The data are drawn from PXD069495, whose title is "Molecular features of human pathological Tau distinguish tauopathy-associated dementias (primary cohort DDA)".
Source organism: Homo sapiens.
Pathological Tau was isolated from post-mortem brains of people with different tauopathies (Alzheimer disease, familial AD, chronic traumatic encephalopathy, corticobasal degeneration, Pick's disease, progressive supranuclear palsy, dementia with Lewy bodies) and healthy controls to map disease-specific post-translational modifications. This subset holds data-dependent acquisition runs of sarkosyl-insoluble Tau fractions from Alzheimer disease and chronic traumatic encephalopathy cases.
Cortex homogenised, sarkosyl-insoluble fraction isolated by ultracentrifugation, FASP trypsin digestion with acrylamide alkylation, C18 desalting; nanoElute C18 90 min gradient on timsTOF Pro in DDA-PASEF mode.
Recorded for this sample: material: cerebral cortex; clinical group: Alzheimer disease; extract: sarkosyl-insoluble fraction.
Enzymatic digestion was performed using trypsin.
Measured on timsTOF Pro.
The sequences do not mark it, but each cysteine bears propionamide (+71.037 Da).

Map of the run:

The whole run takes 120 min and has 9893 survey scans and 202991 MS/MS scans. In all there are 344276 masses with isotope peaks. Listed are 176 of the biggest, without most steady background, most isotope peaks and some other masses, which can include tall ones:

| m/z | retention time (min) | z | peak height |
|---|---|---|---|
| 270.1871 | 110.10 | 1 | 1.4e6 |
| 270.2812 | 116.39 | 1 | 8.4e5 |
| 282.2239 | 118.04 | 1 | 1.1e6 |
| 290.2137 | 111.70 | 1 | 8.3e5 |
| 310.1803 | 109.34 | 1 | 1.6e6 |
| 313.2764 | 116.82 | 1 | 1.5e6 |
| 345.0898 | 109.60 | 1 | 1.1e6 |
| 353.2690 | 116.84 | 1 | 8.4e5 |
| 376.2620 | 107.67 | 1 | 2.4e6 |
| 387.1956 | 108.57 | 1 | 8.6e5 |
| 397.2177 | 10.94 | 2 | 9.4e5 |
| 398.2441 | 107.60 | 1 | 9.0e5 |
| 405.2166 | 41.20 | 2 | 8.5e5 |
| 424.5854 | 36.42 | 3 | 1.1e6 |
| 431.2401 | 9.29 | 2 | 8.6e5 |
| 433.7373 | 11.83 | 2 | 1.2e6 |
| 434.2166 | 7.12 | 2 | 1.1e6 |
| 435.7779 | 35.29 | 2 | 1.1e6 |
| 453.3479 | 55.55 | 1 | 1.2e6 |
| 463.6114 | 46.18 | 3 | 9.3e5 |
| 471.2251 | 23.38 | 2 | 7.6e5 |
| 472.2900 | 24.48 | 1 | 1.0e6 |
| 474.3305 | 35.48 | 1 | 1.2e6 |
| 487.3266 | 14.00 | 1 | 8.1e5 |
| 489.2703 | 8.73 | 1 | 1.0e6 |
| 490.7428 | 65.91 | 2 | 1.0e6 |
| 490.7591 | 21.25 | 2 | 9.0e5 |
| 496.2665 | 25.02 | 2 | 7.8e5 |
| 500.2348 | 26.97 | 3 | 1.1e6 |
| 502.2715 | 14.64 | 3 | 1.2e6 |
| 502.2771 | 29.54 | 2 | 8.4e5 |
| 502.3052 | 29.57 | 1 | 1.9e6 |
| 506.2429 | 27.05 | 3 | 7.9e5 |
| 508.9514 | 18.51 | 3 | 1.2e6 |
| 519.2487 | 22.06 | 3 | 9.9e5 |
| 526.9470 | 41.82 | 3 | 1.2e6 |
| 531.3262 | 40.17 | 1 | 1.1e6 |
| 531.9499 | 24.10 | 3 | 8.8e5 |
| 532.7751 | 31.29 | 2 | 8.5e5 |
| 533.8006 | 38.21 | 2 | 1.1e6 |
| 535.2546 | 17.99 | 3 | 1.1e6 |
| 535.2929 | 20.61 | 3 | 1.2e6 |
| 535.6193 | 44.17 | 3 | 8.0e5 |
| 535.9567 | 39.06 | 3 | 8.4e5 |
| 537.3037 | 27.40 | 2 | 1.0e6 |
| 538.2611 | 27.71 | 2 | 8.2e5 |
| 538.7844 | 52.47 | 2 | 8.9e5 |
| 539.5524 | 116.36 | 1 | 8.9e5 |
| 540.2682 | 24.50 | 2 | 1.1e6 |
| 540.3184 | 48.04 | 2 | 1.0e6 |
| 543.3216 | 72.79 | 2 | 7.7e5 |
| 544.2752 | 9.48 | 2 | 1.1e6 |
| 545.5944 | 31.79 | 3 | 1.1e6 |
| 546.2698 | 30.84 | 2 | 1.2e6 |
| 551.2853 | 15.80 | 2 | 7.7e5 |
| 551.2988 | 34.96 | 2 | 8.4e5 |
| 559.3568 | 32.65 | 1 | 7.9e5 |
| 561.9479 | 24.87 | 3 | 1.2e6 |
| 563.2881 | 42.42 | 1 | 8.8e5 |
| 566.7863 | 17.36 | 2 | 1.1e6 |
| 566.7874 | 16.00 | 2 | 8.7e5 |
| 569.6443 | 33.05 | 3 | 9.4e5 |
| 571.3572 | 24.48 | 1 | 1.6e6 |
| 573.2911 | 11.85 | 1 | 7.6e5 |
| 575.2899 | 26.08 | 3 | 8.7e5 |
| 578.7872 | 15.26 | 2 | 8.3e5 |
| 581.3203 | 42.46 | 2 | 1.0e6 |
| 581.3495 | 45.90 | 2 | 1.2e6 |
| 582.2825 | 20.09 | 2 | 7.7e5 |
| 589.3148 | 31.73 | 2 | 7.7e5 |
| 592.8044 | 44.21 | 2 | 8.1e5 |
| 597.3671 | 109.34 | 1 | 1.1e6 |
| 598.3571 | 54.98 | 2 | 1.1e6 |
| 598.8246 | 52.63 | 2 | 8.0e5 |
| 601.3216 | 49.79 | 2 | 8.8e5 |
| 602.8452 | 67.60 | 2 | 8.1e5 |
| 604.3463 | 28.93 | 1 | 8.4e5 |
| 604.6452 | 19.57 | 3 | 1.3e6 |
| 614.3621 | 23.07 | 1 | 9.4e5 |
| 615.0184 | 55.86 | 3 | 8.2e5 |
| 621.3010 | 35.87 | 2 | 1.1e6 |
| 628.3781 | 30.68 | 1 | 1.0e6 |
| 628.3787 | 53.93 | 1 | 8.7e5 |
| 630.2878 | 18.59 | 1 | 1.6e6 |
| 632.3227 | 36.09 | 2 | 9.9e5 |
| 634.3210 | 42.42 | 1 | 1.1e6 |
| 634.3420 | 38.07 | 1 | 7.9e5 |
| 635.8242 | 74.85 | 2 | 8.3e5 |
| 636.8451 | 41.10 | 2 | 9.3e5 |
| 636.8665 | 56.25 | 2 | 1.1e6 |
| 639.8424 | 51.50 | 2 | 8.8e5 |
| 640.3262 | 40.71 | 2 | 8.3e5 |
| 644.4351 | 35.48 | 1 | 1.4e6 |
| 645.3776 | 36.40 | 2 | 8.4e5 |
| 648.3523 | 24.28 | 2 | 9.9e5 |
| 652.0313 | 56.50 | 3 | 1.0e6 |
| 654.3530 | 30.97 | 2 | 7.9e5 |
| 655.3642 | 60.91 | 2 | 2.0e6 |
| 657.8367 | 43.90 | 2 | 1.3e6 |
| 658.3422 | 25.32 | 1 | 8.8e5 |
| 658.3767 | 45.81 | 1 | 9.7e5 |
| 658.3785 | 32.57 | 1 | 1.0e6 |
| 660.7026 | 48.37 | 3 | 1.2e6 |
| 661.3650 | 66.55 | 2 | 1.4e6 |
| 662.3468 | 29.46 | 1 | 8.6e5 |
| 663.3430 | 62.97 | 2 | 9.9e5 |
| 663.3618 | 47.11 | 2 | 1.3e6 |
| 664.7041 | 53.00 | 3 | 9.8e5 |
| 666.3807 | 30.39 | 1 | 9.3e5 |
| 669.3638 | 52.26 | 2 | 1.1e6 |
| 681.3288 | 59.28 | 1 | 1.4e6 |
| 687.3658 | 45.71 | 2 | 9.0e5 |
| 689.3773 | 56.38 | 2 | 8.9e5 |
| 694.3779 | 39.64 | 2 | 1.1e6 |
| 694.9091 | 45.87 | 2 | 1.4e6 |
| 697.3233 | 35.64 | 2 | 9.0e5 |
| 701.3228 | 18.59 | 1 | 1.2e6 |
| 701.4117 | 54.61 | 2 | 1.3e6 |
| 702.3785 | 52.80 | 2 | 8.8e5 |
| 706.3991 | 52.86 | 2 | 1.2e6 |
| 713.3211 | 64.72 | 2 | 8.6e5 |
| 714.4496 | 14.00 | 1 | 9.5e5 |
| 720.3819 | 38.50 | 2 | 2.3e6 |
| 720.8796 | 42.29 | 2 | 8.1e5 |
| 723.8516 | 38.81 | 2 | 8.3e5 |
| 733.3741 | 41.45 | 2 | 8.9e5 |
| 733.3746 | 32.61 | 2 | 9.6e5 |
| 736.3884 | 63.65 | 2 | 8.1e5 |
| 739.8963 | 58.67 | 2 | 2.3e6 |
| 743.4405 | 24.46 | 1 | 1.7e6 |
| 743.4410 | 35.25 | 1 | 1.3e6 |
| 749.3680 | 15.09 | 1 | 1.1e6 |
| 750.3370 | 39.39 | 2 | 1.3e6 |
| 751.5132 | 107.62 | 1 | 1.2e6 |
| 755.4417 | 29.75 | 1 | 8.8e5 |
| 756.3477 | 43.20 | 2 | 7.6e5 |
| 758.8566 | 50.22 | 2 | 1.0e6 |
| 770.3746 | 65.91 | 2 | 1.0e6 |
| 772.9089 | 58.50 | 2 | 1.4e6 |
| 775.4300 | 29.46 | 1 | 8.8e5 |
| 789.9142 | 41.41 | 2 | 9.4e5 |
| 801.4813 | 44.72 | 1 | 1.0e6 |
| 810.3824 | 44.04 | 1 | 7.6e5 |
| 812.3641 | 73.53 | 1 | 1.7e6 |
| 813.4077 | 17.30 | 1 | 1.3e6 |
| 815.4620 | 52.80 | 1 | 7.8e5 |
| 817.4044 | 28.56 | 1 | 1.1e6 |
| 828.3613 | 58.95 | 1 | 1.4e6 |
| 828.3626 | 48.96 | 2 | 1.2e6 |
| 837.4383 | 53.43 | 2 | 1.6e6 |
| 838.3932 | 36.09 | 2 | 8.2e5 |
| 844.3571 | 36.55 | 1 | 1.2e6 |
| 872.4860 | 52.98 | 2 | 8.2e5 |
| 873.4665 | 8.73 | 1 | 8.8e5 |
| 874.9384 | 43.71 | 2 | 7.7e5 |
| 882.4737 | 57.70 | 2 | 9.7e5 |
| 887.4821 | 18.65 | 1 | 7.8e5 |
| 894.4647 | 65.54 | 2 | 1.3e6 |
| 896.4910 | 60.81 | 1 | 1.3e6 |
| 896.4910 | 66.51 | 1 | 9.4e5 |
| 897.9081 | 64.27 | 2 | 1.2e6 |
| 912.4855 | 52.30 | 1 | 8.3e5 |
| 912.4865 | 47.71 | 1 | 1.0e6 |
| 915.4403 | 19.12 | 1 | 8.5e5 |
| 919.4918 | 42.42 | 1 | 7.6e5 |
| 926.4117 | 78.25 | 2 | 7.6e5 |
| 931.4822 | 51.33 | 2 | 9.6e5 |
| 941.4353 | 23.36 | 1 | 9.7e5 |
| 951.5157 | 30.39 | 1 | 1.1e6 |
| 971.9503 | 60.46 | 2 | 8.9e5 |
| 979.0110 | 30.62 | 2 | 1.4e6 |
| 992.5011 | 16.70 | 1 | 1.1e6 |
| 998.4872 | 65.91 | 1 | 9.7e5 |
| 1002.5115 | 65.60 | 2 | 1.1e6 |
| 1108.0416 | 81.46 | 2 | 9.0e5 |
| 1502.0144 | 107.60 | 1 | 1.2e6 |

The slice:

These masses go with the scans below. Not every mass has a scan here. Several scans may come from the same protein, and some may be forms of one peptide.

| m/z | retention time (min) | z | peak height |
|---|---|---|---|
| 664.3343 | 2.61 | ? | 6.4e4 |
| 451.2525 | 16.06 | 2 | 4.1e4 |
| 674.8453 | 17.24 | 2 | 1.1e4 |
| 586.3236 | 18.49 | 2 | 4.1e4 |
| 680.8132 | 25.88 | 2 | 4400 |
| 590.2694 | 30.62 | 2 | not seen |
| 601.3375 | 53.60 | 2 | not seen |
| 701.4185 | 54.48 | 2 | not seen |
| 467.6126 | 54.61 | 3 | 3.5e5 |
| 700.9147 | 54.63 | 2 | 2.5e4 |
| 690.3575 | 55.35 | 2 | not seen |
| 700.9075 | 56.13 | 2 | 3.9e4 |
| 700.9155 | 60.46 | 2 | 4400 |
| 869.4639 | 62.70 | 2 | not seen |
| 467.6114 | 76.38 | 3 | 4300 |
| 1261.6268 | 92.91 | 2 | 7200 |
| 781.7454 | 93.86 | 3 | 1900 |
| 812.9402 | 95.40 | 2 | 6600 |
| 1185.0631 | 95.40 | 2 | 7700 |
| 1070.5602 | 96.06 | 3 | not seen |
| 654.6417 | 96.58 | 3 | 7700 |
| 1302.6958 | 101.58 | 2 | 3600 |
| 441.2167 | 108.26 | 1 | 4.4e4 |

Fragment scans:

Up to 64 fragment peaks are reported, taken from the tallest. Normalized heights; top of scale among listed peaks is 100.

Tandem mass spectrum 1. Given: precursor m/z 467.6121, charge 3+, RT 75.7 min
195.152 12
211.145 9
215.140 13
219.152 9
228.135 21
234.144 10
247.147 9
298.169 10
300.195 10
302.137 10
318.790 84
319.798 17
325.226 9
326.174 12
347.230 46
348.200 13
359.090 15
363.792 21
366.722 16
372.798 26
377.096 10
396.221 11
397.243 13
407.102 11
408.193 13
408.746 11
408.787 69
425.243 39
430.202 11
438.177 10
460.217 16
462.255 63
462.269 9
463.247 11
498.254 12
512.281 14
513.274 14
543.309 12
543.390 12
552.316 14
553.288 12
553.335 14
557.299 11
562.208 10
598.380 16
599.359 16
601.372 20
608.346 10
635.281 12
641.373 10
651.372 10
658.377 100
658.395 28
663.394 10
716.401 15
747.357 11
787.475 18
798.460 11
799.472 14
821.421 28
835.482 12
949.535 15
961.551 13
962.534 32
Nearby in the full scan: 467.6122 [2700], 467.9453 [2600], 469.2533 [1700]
Ranking:
1) VQIQN[Deamidated]KKVDISK: 0.20
2) VQIQ[Deamidated]NKKVDISK: 0.05
From: Microtubule-associated protein 4 (MAP4, P27816), if the peptide is right
Peak annotations under the best match: 228.14 [b2], 234.14 [y2], 347.23 [y3], 462.26 [y4], 543.31 [y5-H2O], 651.37 [y11²⁺]

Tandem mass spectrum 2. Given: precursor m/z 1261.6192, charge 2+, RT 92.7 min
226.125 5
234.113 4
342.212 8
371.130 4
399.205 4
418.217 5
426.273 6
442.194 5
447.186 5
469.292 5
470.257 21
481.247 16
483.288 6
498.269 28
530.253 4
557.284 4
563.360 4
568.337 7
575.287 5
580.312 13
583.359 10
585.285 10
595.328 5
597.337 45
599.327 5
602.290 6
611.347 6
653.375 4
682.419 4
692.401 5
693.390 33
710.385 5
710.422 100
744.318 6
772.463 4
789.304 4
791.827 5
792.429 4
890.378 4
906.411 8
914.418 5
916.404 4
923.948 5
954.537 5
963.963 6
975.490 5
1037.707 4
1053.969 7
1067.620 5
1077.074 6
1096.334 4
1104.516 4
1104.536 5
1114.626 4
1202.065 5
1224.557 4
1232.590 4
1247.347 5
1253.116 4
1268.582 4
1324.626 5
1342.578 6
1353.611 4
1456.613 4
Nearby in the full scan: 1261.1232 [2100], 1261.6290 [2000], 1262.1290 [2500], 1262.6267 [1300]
Ranking:
1) GNVQVVIPFLTESYSSSQDPPEK with an M+1 precursor: 0.80
From: Ubiquitin-like modifier-activating enzyme 1 (UBA1, P22314), if the peptide is right
Peak annotations: 399.21 [b4], 426.27 [internal VQVV], 470.26 [y4], 481.25 [b5-NH3], 498.27 [b5], 580.31 [b6-NH3], 585.29 [y5], 597.34 [b6], 682.42 [a7], 692.40 [b7-H2O], 693.39 [b7-NH3], 710.42 [b7], 906.41 [y16²⁺], 954.54 [b9], 1067.62 [b10], 1224.56 [y11]

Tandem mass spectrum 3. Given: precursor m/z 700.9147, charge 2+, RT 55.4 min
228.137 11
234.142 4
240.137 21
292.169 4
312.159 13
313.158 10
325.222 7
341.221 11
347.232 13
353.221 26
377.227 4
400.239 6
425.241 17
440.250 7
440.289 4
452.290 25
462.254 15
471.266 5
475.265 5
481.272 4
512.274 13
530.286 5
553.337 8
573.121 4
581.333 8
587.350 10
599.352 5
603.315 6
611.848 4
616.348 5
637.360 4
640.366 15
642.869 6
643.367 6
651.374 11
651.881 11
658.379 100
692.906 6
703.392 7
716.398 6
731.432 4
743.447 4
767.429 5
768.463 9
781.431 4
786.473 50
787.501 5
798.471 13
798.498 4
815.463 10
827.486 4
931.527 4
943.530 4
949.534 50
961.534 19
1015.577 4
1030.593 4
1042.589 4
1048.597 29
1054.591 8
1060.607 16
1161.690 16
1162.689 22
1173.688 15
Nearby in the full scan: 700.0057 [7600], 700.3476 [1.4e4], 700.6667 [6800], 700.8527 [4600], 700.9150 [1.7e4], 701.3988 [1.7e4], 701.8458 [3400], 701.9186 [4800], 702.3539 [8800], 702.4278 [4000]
Ranking:
1) VQIQ[Deamidated]NKKVDISK: 0.50
2) VQIQN[Deamidated]KKVDISK: 0.50
From: Microtubule-associated protein 4 (MAP4, P27816)
Peak annotations under the best match: 228.14 [b2], 234.14 [y2], 341.22 [b3], 347.23 [y3], 462.25 [y4], 587.35 [y10²⁺], 642.87 [y11-NH3²⁺], 643.37 [y11-NH3²⁺+i], 651.37 [y11²⁺], 651.88 [y11²⁺+i], 1042.59 [y9-H2O], 1054.59 [b9], 1060.61 [y9], 1173.69 [y10]

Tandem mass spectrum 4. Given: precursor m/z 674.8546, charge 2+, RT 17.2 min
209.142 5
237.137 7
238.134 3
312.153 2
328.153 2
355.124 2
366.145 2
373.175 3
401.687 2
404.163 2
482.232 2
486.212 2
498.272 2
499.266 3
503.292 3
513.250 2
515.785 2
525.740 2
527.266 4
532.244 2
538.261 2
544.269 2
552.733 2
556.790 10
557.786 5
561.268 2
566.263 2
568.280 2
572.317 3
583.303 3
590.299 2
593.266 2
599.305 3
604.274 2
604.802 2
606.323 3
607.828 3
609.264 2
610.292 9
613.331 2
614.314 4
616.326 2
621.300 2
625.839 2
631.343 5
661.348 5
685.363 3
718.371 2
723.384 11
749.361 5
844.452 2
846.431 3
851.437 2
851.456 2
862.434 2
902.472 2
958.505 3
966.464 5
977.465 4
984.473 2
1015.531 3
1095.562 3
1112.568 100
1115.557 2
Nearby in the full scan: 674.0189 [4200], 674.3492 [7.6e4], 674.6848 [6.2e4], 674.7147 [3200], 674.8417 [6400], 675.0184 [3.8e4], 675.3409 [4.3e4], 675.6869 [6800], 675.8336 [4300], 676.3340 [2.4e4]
Ranking:
1) HVPGGGNVQIQN[Deamidated]K: 0.90
2) HVPGGGNVQIQ[Deamidated]NK: 0.10
From: Microtubule-associated protein 4 (MAP4, P27816)
Peak annotations under the best match: 209.14 [a2], 237.14 [b2], 373.18 [y3-NH3], 503.29 [y4], 556.79 [y11²⁺], 606.32 [y12²⁺], 614.31 [y5-NH3], 631.34 [y5], 718.37 [b8], 844.45 [y7], 846.43 [b9], 958.51 [y9], 1015.53 [y10], 1095.56 [y11-NH3], 1112.57 [y11]

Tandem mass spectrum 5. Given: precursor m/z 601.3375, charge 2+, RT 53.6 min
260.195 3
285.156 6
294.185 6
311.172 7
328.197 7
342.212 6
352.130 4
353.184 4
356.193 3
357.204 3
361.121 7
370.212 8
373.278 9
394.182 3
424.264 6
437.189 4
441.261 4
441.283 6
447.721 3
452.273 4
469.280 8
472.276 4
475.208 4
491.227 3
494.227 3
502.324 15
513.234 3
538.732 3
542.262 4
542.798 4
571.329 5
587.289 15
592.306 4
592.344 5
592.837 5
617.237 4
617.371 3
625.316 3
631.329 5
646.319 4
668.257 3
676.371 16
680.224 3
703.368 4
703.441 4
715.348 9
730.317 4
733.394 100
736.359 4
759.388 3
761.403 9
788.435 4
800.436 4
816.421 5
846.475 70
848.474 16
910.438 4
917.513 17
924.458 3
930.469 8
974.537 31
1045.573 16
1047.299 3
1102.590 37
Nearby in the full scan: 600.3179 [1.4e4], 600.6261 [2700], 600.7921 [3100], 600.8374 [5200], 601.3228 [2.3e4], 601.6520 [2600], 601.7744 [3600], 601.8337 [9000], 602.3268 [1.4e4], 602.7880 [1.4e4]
Ranking:
1) VGAGAIGCELLK: 0.99
From: Ubiquitin-like modifier-activating enzyme 1 (UBA1, P22314) (or a close relative)
Peak annotations: 260.20 [y2], 285.16 [b4], 328.20 [a5], 356.19 [b5], 373.28 [y3], 441.28 [a6], 469.28 [b6], 502.32 [y4], 542.80 [y11-H2O²⁺], 676.37 [y5], 733.39 [y6], 846.48 [y7], 917.51 [y8], 924.46 [b10-H2O], 974.54 [y9], 1045.57 [y10], 1102.59 [y11]

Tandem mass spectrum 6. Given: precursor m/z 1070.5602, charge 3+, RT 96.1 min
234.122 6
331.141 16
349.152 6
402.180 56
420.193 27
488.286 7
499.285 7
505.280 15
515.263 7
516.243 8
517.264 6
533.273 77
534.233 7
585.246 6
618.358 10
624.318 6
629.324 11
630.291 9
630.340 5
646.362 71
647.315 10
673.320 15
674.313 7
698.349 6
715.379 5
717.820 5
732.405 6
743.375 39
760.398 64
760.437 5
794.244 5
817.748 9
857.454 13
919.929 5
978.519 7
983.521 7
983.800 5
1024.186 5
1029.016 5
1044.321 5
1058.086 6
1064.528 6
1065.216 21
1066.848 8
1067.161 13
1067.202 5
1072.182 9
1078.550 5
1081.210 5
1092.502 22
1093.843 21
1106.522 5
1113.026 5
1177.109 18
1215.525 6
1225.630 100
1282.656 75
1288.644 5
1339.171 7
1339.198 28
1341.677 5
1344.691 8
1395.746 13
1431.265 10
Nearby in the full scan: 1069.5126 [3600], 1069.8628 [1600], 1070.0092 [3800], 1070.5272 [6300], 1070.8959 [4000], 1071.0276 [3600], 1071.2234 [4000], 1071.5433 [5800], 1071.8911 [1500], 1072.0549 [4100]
Ranking:
1) NFSAIINPPQACILAIGASEDKLVPADNEK: 0.90
From: Dihydrolipoyllysine-residue acetyltransferase component of pyruvate dehydrogenase complex, mitochondrial (DLAT, P10515)
Peak annotations: 234.12 [a2], 331.14 [b3-H2O], 349.15 [b3], 402.18 [b4-H2O], 420.19 [b4], 505.28 [a5], 515.26 [b5-H2O], 516.24 [b5-NH3], 533.27 [b5], 629.32 [y11²⁺], 646.36 [b6], 673.32 [y6], 732.41 [a7], 743.38 [b7-NH3], 760.40 [b7], 857.45 [b8], 983.52 [y28³⁺], 1177.11 [y22²⁺], 1225.63 [y23²⁺], 1282.66 [y24²⁺], 1339.20 [y25²⁺], 1344.69 [b26-NH3²⁺], 1395.75 [y26²⁺], 1431.27 [y27²⁺]

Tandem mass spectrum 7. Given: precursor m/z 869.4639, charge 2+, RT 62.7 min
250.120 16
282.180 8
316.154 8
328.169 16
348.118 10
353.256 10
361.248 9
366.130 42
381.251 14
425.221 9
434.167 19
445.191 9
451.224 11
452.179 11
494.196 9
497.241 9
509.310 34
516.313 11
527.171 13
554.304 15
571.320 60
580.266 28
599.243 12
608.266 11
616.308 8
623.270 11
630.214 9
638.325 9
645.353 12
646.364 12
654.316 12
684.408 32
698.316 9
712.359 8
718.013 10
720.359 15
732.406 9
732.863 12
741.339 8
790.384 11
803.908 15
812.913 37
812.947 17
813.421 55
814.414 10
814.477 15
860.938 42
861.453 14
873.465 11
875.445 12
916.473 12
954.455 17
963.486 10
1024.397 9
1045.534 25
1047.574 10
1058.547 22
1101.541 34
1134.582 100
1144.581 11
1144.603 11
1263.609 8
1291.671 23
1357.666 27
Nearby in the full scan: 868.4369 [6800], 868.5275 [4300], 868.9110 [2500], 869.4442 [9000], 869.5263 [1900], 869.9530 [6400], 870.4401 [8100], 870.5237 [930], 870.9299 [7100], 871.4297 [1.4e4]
Ranking:
1) LPAVQQNNLDEDLIR: 0.99
From: Ubiquitin-like modifier-activating enzyme 1 (UBA1, P22314)
Peak annotations: 282.18 [b3], 353.26 [a4], 381.25 [b4], 509.31 [b5], 516.31 [y4], 638.33 [internal PAVQQN], 645.35 [y5], 720.36 [y12-NH3²⁺], 803.91 [y14-H2O²⁺], 812.91 [y14²⁺], 813.42 [y14²⁺+i], 860.94 [parent-NH3²⁺], 873.47 [y7], 1101.54 [y9], 1357.67 [y11]

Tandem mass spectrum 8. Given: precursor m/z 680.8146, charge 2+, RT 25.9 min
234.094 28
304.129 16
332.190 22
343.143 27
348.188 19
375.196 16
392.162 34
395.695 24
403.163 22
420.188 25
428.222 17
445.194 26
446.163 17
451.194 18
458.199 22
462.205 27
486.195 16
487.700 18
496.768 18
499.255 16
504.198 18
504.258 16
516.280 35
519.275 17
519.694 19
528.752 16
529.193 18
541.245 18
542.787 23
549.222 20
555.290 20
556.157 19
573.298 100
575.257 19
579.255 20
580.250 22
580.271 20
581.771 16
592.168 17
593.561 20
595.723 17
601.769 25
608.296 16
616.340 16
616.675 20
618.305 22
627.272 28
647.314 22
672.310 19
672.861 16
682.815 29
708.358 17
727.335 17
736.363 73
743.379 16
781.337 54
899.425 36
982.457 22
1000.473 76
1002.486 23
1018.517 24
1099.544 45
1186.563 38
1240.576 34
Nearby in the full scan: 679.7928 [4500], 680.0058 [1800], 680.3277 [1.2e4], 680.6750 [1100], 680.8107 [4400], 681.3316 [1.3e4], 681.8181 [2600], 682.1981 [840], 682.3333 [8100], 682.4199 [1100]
Ranking:
1) CSVTYYGPSGQK: 0.99
From: CD166 antigen (ALCAM, Q13740)
Peak annotations: 234.09 [a2], 332.19 [y3], 343.14 [b3-H2O], 462.21 [b4], 499.26 [y5-NH3], 516.28 [y5], 555.29 [y6-H2O], 573.30 [y6], 672.31 [parent-NH3²⁺], 736.36 [y7], 899.43 [y8], 982.46 [y9-H2O], 1000.47 [y9], 1099.54 [y10], 1186.56 [y11]

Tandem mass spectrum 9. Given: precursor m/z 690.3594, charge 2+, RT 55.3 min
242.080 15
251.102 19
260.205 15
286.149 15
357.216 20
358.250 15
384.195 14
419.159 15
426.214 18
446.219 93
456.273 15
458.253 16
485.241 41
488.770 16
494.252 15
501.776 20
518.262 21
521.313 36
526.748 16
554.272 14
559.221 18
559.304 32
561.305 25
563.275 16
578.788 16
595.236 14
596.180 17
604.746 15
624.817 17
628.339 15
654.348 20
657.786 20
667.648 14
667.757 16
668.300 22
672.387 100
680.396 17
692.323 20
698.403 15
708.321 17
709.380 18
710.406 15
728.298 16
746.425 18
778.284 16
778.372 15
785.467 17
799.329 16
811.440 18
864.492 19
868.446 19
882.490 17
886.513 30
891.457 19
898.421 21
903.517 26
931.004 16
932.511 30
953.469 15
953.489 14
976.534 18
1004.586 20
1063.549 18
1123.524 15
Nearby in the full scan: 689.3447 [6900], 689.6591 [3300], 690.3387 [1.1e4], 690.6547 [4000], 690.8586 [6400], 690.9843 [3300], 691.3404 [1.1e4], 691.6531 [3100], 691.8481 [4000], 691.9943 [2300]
Ranking:
1) SAYGDTIIIPCR: 0.80
From: CD166 antigen (ALCAM, Q13740), if the peptide is right
Peak annotations: 446.22 [y3], 559.30 [y4], 595.24 [b6], 672.39 [y5], 708.32 [b7], 785.47 [y6], 886.51 [y7]

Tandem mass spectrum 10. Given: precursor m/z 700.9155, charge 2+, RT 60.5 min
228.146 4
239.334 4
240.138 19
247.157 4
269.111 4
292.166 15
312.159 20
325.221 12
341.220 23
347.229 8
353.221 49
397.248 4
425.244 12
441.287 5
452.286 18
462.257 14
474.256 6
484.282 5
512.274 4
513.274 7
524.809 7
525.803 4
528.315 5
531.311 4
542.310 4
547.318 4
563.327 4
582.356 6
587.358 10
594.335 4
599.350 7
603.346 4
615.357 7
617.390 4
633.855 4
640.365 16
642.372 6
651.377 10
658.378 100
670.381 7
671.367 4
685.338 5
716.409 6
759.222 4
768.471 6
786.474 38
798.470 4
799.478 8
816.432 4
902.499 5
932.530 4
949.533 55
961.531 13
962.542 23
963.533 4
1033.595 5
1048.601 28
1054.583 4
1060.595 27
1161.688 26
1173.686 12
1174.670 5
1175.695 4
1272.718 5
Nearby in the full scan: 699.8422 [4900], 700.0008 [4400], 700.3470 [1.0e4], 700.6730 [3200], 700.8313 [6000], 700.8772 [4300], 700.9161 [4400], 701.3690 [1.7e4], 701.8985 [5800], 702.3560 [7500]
Ranking:
1) VQIQN[Deamidated]KKVDISK: 0.45
2) VQIQ[Deamidated]NKKVDISK: 0.10
From: Microtubule-associated protein 4 (MAP4, P27816), if the peptide is right
Peak annotations under the best match: 341.22 [b3], 347.23 [y3], 462.26 [y4], 642.37 [y11-H2O²⁺], 651.38 [y11²⁺], 932.53 [y8], 1054.58 [b9], 1060.60 [y9], 1173.69 [y10]

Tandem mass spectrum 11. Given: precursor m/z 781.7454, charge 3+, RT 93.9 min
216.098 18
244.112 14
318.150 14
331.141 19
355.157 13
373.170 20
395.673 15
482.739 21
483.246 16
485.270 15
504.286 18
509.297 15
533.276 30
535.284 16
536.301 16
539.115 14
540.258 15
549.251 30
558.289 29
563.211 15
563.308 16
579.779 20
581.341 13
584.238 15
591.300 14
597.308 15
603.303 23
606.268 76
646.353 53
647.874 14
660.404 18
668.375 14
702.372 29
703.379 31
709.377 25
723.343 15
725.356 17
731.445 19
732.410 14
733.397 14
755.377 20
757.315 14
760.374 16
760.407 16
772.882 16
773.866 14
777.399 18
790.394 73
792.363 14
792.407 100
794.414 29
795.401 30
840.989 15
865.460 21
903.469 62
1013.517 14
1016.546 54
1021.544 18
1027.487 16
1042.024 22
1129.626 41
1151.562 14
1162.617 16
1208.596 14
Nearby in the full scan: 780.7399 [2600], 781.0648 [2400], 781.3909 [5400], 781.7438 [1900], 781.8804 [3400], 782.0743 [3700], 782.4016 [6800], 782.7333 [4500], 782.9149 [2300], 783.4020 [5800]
Against scan 6, the neutral mass is about 866.44 Da lighter. Recurring here: that scan's b5, b6 and b7. Shifted by that mass, divided by the ion's charge: that scan's y23²⁺ to 792.41 (y15²⁺ here).
Ranking:
1) NFSAIINPPQACILAIGASEDK: 0.90
From: Dihydrolipoyllysine-residue acetyltransferase component of pyruvate dehydrogenase complex, mitochondrial (DLAT, P10515)
Peak annotations: 216.10 [internal GAS], 244.11 [b2-H2O], 331.14 [b3-H2O], 373.17 [y3-H2O], 533.28 [b5], 549.25 [y5], 606.27 [y6], 646.35 [b6], 760.41 [b7], 790.39 [y8], 792.41 [y15²⁺], 903.47 [y9], 1016.55 [y10]

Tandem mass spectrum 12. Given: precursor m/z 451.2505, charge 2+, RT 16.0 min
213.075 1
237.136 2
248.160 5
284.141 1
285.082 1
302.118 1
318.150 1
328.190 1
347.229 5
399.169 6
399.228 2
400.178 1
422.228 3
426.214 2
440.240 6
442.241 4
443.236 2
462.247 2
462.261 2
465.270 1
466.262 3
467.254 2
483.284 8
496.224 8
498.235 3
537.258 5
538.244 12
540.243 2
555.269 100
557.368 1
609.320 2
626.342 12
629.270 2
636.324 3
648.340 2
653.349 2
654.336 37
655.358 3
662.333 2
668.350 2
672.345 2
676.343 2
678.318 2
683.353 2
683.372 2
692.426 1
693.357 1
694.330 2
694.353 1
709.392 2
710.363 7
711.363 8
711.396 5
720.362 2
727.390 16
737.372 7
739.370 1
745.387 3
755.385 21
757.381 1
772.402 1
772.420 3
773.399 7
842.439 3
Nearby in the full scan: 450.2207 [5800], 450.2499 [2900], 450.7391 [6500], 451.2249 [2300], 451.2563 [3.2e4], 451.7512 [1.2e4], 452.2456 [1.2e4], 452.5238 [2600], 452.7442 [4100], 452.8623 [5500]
Ranking:
1) RPWDVTK: 0.99
From: Ubiquitin-like modifier-activating enzyme 1 (UBA1, P22314)
Peak annotations: 237.14 [b2-NH3], 248.16 [y2], 284.14 [internal PW], 347.23 [y3], 399.17 [internal PWD], 422.23 [b3-H2O], 440.24 [b3], 442.24 [parent-H2O²⁺], 462.26 [y4], 498.24 [internal PWDV], 537.26 [b4-H2O], 538.24 [b4-NH3], 555.27 [b4], 626.34 [a5], 636.32 [b5-H2O], 648.34 [y5], 654.34 [b5], 727.39 [a6], 737.37 [b6-H2O], 745.39 [y6], 755.39 [b6]

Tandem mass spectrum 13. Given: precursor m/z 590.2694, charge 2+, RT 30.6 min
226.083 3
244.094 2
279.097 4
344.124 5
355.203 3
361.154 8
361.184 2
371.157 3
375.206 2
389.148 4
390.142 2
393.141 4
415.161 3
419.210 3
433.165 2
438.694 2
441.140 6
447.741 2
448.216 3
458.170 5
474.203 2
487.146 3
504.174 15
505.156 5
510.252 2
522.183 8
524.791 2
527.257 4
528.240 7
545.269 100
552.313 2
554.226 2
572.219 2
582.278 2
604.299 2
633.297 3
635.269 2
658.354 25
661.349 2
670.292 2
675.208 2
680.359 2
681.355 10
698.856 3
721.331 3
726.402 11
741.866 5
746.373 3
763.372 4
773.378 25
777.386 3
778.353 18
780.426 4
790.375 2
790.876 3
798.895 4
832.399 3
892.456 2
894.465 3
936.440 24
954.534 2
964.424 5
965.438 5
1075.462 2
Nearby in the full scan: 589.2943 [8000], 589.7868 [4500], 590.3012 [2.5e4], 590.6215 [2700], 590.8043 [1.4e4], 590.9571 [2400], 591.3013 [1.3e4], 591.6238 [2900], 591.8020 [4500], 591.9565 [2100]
Ranking:
1) ENYDIPSADR: 0.99
From: Ubiquitin-like modifier-activating enzyme 1 (UBA1, P22314)
Peak annotations: 226.08 [b2-H2O], 244.09 [b2], 279.10 [internal YD], 361.18 [y3], 371.16 [internal PSAD], 389.15 [b3-H2O], 393.14 [internal NYD], 448.22 [y4], 504.17 [b4-H2O], 505.16 [b4-NH3], 522.18 [b4], 527.26 [y5-H2O], 528.24 [y5-NH3], 545.27 [y5], 635.27 [b5], 658.35 [y6], 773.38 [y7], 936.44 [y8]

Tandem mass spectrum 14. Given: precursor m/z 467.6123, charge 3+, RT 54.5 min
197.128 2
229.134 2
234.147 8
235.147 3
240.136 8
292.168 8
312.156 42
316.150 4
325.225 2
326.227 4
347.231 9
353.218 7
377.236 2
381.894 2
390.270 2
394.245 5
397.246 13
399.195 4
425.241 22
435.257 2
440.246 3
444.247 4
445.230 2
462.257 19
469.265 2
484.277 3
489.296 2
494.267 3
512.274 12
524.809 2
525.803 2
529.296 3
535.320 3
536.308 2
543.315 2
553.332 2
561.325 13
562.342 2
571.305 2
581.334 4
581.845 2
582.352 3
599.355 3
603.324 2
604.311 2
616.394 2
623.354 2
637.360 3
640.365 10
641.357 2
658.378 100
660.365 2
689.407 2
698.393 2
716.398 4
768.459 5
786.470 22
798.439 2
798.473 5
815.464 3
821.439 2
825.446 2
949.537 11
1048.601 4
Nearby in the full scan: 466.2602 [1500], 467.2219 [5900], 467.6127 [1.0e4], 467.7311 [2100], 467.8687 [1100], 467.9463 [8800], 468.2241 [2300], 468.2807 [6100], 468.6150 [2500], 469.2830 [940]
Ranking:
1) VQIQN[Deamidated]KKVDISK: 0.25
2) VQ[Deamidated]IQNKKVDISK: 0.20
3) VQIQNKKVDISK with an M+1 precursor: 0.05
4) VQIQ[Deamidated]NKKVDISK: 0.05
From: Microtubule-associated protein 4 (MAP4, P27816), if the peptide is right
Peak annotations under the best match: 234.15 [y2], 347.23 [y3], 444.25 [y4-H2O], 445.23 [y4-NH3], 462.26 [y4], 543.32 [y5-H2O], 561.33 [y5], 689.41 [y6]

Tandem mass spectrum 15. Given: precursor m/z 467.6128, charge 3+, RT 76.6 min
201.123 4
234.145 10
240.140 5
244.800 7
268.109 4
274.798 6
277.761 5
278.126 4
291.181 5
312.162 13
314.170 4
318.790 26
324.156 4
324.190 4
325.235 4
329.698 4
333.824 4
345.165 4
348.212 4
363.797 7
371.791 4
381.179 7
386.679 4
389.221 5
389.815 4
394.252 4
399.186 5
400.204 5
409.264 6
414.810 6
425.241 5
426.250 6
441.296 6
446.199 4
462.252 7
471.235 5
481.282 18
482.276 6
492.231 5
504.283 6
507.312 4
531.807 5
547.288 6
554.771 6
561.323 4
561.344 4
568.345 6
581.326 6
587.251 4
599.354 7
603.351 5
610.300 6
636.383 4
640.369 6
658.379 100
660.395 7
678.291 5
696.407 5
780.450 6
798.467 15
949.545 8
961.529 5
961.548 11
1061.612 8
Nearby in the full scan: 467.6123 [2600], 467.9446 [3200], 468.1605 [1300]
Ranking:
1) VQIQN[Deamidated]KKVDISK: 0.20
2) VQ[Deamidated]IQNKKVDISK: 0.10
3) VQIQNKKVDISK with an M+1 precursor: 0.05
From: Microtubule-associated protein 4 (MAP4, P27816), if the peptide is right
Peak annotations under the best match: 234.15 [y2], 324.19 [b3-NH3], 409.26 [y7²⁺], 462.25 [y4], 561.32 [y5]

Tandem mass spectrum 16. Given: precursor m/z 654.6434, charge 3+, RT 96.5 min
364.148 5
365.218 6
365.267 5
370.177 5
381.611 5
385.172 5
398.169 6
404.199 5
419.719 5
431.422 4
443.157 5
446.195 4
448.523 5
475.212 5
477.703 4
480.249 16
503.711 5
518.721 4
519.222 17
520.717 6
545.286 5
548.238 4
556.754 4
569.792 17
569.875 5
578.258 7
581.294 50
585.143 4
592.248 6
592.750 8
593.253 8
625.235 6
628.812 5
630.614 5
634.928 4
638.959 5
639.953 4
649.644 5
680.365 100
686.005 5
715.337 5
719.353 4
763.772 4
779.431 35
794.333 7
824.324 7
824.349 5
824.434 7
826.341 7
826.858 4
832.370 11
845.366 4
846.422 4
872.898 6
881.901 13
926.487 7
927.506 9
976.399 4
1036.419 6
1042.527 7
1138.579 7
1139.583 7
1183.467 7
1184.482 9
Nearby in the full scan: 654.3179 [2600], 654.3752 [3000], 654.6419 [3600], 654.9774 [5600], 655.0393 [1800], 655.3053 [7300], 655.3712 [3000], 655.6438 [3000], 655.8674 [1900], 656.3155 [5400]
Ranking:
1) SLVASLAEPDFVVTDFAK, carrying an iron(III) ion in place of three protons (+52.911 Da) at an undetermined site: 0.40
From: Ubiquitin-like modifier-activating enzyme 1 (UBA1, P22314), if the peptide is right
Peak annotations: 364.15 [internal TDF], 365.22 [y3], 480.25 [y4], 569.79 [y10²⁺], 581.29 [y5], 680.37 [y6], 779.43 [y7], 824.32 [b8], 872.90 [y16-NH3²⁺], 926.49 [y8], 1036.42 [b10], 1138.58 [y10], 1139.58 [y10+i], 1183.47 [b11]

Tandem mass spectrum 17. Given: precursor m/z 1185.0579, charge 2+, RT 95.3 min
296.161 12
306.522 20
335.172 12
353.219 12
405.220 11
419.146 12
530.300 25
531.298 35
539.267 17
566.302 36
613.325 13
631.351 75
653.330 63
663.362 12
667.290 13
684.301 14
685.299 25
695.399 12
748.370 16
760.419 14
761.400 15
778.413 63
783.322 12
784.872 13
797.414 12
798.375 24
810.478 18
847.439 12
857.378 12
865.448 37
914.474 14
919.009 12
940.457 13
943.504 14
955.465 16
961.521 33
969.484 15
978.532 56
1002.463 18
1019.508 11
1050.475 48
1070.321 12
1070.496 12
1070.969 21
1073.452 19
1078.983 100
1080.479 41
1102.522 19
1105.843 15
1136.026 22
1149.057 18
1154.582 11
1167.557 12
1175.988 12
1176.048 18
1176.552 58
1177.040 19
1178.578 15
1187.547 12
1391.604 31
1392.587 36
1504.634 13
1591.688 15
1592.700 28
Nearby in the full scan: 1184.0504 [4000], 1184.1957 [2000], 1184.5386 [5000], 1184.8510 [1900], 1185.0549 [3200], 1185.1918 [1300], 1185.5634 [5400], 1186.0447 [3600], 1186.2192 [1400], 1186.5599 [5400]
Ranking:
1) VLGPYTFSICDTSNFSDYIR: 0.99
From: Ubiquitin-like modifier-activating enzyme 1 (UBA1, P22314)
Peak annotations: 530.30 [b5], 566.30 [y4], 613.33 [b6-H2O], 631.35 [b6], 653.33 [y5], 778.41 [b7], 847.44 [b8-H2O], 865.45 [b8], 978.53 [b9], 1050.48 [y17²⁺], 1078.98 [y18²⁺], 1102.52 [y9], 1176.05 [parent-H2O²⁺], 1176.55 [parent-NH3²⁺], 1391.60 [y11], 1591.69 [y13]

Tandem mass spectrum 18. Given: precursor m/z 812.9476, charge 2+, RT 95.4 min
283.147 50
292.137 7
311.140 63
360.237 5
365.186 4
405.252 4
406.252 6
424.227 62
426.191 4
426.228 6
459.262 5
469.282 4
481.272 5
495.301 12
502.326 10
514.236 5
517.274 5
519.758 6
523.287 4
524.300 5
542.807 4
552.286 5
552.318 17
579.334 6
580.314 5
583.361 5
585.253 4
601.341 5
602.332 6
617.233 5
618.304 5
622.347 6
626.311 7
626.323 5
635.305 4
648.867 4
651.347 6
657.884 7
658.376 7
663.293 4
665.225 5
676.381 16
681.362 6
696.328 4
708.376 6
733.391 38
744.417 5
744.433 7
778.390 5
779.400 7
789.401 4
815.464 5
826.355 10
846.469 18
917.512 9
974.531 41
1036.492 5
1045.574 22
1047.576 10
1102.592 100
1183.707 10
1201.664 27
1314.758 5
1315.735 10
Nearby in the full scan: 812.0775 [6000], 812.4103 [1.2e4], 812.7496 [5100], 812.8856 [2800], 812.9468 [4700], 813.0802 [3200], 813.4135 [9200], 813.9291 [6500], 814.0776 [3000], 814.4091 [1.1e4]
Compared with scan 5, the neutral mass is about 423.22 Da heavier. Recurring here: scan 5's y4, y5, y6, y7, y8, y9, y10 and y11. Shifted by that mass: that scan's b4 to 708.38 (b7 here), b5 to 779.40 (b8 here).
Ranking:
1) YFLVGAGAIGCELLK: 0.99
From: Ubiquitin-like modifier-activating enzyme 1 (UBA1, P22314)
Peak annotations: 283.15 [a2], 311.14 [b2], 424.23 [b3], 459.26 [y8²⁺], 495.30 [a4], 502.33 [y4], 523.29 [b4], 552.32 [a5], 580.31 [b5], 601.34 [y12²⁺], 648.87 [y13-H2O²⁺], 651.35 [b6], 657.88 [y13²⁺], 676.38 [y5], 708.38 [b7], 733.39 [y6], 779.40 [b8], 846.47 [y7], 917.51 [y8], 974.53 [y9], 1045.57 [y10], 1102.59 [y11], 1201.66 [y12], 1314.76 [y13]

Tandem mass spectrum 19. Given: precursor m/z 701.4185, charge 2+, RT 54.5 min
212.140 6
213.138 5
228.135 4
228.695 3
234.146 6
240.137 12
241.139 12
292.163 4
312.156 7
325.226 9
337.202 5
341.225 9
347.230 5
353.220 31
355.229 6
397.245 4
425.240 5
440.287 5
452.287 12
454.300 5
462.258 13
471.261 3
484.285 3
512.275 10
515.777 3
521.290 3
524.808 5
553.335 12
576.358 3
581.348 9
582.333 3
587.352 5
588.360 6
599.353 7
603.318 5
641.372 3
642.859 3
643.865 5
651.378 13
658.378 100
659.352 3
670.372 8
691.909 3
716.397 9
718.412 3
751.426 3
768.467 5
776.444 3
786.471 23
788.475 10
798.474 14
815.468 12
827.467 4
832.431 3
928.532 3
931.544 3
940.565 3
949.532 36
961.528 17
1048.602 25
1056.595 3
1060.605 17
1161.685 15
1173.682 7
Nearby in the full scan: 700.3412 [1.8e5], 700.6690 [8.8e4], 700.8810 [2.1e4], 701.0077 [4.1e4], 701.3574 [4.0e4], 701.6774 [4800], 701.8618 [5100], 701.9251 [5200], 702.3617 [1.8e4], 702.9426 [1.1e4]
Ranking:
1) VQIQN[Deamidated]KKVDISK with an M+1 precursor: 0.30
2) VQIQ[Deamidated]NKKVDISK with an M+1 precursor: 0.20
From: Microtubule-associated protein 4 (MAP4, P27816), if the peptide is right
Peak annotations under the best match: 228.14 [b2], 234.15 [y2], 341.23 [b3], 347.23 [y3], 462.26 [y4], 587.35 [y10²⁺], 642.86 [y11-NH3²⁺], 651.38 [y11²⁺], 691.91 [parent-H2O²⁺], 1060.61 [y9], 1173.68 [y10]

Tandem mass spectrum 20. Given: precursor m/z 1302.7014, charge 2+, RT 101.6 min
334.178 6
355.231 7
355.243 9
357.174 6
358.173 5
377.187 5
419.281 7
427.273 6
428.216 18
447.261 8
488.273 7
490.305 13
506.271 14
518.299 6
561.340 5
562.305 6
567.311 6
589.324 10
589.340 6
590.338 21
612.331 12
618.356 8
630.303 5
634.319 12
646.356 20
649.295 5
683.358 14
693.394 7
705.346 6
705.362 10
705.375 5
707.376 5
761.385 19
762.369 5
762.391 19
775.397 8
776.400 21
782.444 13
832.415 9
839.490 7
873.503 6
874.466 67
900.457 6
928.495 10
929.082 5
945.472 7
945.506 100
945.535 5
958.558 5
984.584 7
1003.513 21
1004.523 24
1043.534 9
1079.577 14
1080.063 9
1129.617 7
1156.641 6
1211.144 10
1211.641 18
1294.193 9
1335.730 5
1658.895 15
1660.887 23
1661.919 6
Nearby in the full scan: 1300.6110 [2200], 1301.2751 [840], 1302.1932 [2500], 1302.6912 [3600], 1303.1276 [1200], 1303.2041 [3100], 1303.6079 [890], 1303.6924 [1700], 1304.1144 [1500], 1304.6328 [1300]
Ranking:
1) LAYVAAGDLAPINAFIGGLAAQEVMK with an M+1 precursor: 0.90
From: Ubiquitin-like modifier-activating enzyme 1 (UBA1, P22314)
Peak annotations: 334.18 [internal AYV], 428.22 [internal AQEV], 447.26 [b4], 490.31 [a5], 506.27 [y4], 518.30 [b5], 561.34 [a6], 589.34 [b6], 590.34 [b6+i], 634.32 [y5], 646.36 [b7], 705.36 [y6], 761.39 [b8], 762.39 [b8+i], 776.40 [y7], 874.47 [b9], 928.50 [y9-H2O], 945.51 [b10], 1003.51 [y10], 1004.52 [y10+i], 1658.90 [y16]

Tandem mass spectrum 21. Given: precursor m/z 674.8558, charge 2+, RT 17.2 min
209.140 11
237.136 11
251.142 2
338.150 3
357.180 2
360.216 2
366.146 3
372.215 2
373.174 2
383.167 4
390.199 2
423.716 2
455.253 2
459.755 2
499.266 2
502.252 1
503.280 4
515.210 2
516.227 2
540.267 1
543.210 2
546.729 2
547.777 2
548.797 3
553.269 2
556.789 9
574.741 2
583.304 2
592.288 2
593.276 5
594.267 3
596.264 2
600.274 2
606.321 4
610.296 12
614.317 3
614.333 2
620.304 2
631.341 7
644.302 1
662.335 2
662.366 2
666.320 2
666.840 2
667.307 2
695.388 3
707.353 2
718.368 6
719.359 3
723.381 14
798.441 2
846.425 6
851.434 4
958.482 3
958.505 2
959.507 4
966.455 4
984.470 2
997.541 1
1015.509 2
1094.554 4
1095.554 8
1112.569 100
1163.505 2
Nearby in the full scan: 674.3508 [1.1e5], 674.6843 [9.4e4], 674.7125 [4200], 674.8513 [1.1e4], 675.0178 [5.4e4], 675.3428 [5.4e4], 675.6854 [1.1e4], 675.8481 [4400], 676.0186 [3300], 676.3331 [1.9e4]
Same precursor as scan 4 and at about the same time. Shared peaks include that scan's b9, y4, y5, y9, y10, y11, y11²⁺ and y12²⁺.
Ranking:
1) HVPGGGNVQIQN[Deamidated]K: 0.90
2) HVPGGGNVQIQ[Deamidated]NK: 0.05
From: Microtubule-associated protein 4 (MAP4, P27816)
Peak annotations under the best match: 209.14 [a2], 237.14 [b2], 357.18 [internal IQN[Deamidated]], 373.17 [y3-NH3], 383.17 [internal PGGGN], 390.20 [y3], 423.72 [b9²⁺], 503.28 [y4], 556.79 [y11²⁺], 606.32 [y12²⁺], 614.32 [y5-NH3], 631.34 [y5], 718.37 [b8], 846.43 [b9], 958.51 [y9], 959.51 [b10], 1015.51 [y10], 1095.55 [y11-NH3], 1112.57 [y11]

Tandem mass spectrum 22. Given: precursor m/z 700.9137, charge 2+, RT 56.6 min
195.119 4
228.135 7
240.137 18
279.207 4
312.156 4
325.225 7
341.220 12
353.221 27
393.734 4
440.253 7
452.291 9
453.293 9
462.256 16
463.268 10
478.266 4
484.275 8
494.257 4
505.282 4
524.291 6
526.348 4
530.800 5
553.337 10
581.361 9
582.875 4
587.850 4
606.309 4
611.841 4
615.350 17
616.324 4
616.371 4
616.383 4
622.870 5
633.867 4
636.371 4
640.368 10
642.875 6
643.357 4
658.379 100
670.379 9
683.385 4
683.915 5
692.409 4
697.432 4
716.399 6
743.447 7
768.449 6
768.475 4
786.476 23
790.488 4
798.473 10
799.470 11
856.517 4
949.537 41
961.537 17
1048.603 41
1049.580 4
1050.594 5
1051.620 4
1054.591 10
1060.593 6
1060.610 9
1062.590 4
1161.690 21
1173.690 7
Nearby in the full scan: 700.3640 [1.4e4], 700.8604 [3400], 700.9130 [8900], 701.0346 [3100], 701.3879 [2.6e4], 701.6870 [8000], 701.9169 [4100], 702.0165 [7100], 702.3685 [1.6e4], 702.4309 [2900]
Ranking: no peptide assigned

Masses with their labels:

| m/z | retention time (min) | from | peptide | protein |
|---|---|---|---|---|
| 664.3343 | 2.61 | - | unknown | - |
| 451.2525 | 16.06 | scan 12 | RPWDVTK | UBA1 |
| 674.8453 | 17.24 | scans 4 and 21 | HVPGGGNVQIQN[Deamidated]K (site uncertain) | MAP4 |
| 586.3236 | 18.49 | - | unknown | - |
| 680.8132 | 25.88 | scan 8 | CSVTYYGPSGQK | ALCAM |
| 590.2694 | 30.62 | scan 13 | ENYDIPSADR | UBA1 |
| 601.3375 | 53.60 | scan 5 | VGAGAIGCELLK | UBA1 (or a close relative) |
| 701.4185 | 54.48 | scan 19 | VQIQN[Deamidated]KKVDISK with an M+1 precursor (only a guess) | MAP4, if the peptide is right |
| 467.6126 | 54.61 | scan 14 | VQIQN[Deamidated]KKVDISK (only a guess) | MAP4, if the peptide is right |
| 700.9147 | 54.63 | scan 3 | VQIQ[Deamidated]NKKVDISK (site uncertain) | MAP4 |
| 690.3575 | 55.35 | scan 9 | SAYGDTIIIPCR (uncertain) | ALCAM, if the peptide is right |
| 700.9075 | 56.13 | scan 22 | unknown | - |
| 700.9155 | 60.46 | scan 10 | VQIQN[Deamidated]KKVDISK (only a guess) | MAP4, if the peptide is right |
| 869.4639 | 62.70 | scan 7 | LPAVQQNNLDEDLIR | UBA1 |
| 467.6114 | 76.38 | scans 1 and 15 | VQIQN[Deamidated]KKVDISK (only a guess) | MAP4, if the peptide is right |
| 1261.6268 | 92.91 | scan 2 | GNVQVVIPFLTESYSSSQDPPEK with an M+1 precursor (uncertain) | UBA1, if the peptide is right |
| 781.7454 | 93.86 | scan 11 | NFSAIINPPQACILAIGASEDK | DLAT |
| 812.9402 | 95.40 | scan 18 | YFLVGAGAIGCELLK | UBA1 |
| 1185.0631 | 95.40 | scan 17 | VLGPYTFSICDTSNFSDYIR | UBA1 |
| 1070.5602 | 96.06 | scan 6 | NFSAIINPPQACILAIGASEDKLVPADNEK | DLAT |
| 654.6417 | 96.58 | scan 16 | SLVASLAEPDFVVTDFAK and an iron(III) ion in place of three protons (+52.911 Da), position not fixed by the fragments (only a guess) | UBA1, if the peptide is right |
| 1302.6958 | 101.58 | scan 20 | LAYVAAGDLAPINAFIGGLAAQEVMK with an M+1 precursor | UBA1 |
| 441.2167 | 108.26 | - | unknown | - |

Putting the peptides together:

- Scans 3, 4 and 21: 2 peptides of Microtubule-associated protein 4 (MAP4, P27816). These scans cover residues 1016-1034 of its 1152 residues. Scans 1, 10, 14, 15 and 19 may belong here too.
- Scans 5, 7, 12, 13, 17, 18 and 20: 7 peptides of Ubiquitin-like modifier-activating enzyme 1 (UBA1, P22314). These scans cover residues 269-288, 370-384, 386-411, 471-485, 520-526 and 871-880 of its 1058 residues. 1 of the peptides could also come from a close relative. Scans 2 and 16 may belong here too.
- Scans 6 and 11: 2 peptides of Dihydrolipoyllysine-residue acetyltransferase component of pyruvate dehydrogenase complex, mitochondrial (DLAT, P10515). These scans cover residues 575-604 of its 647 residues.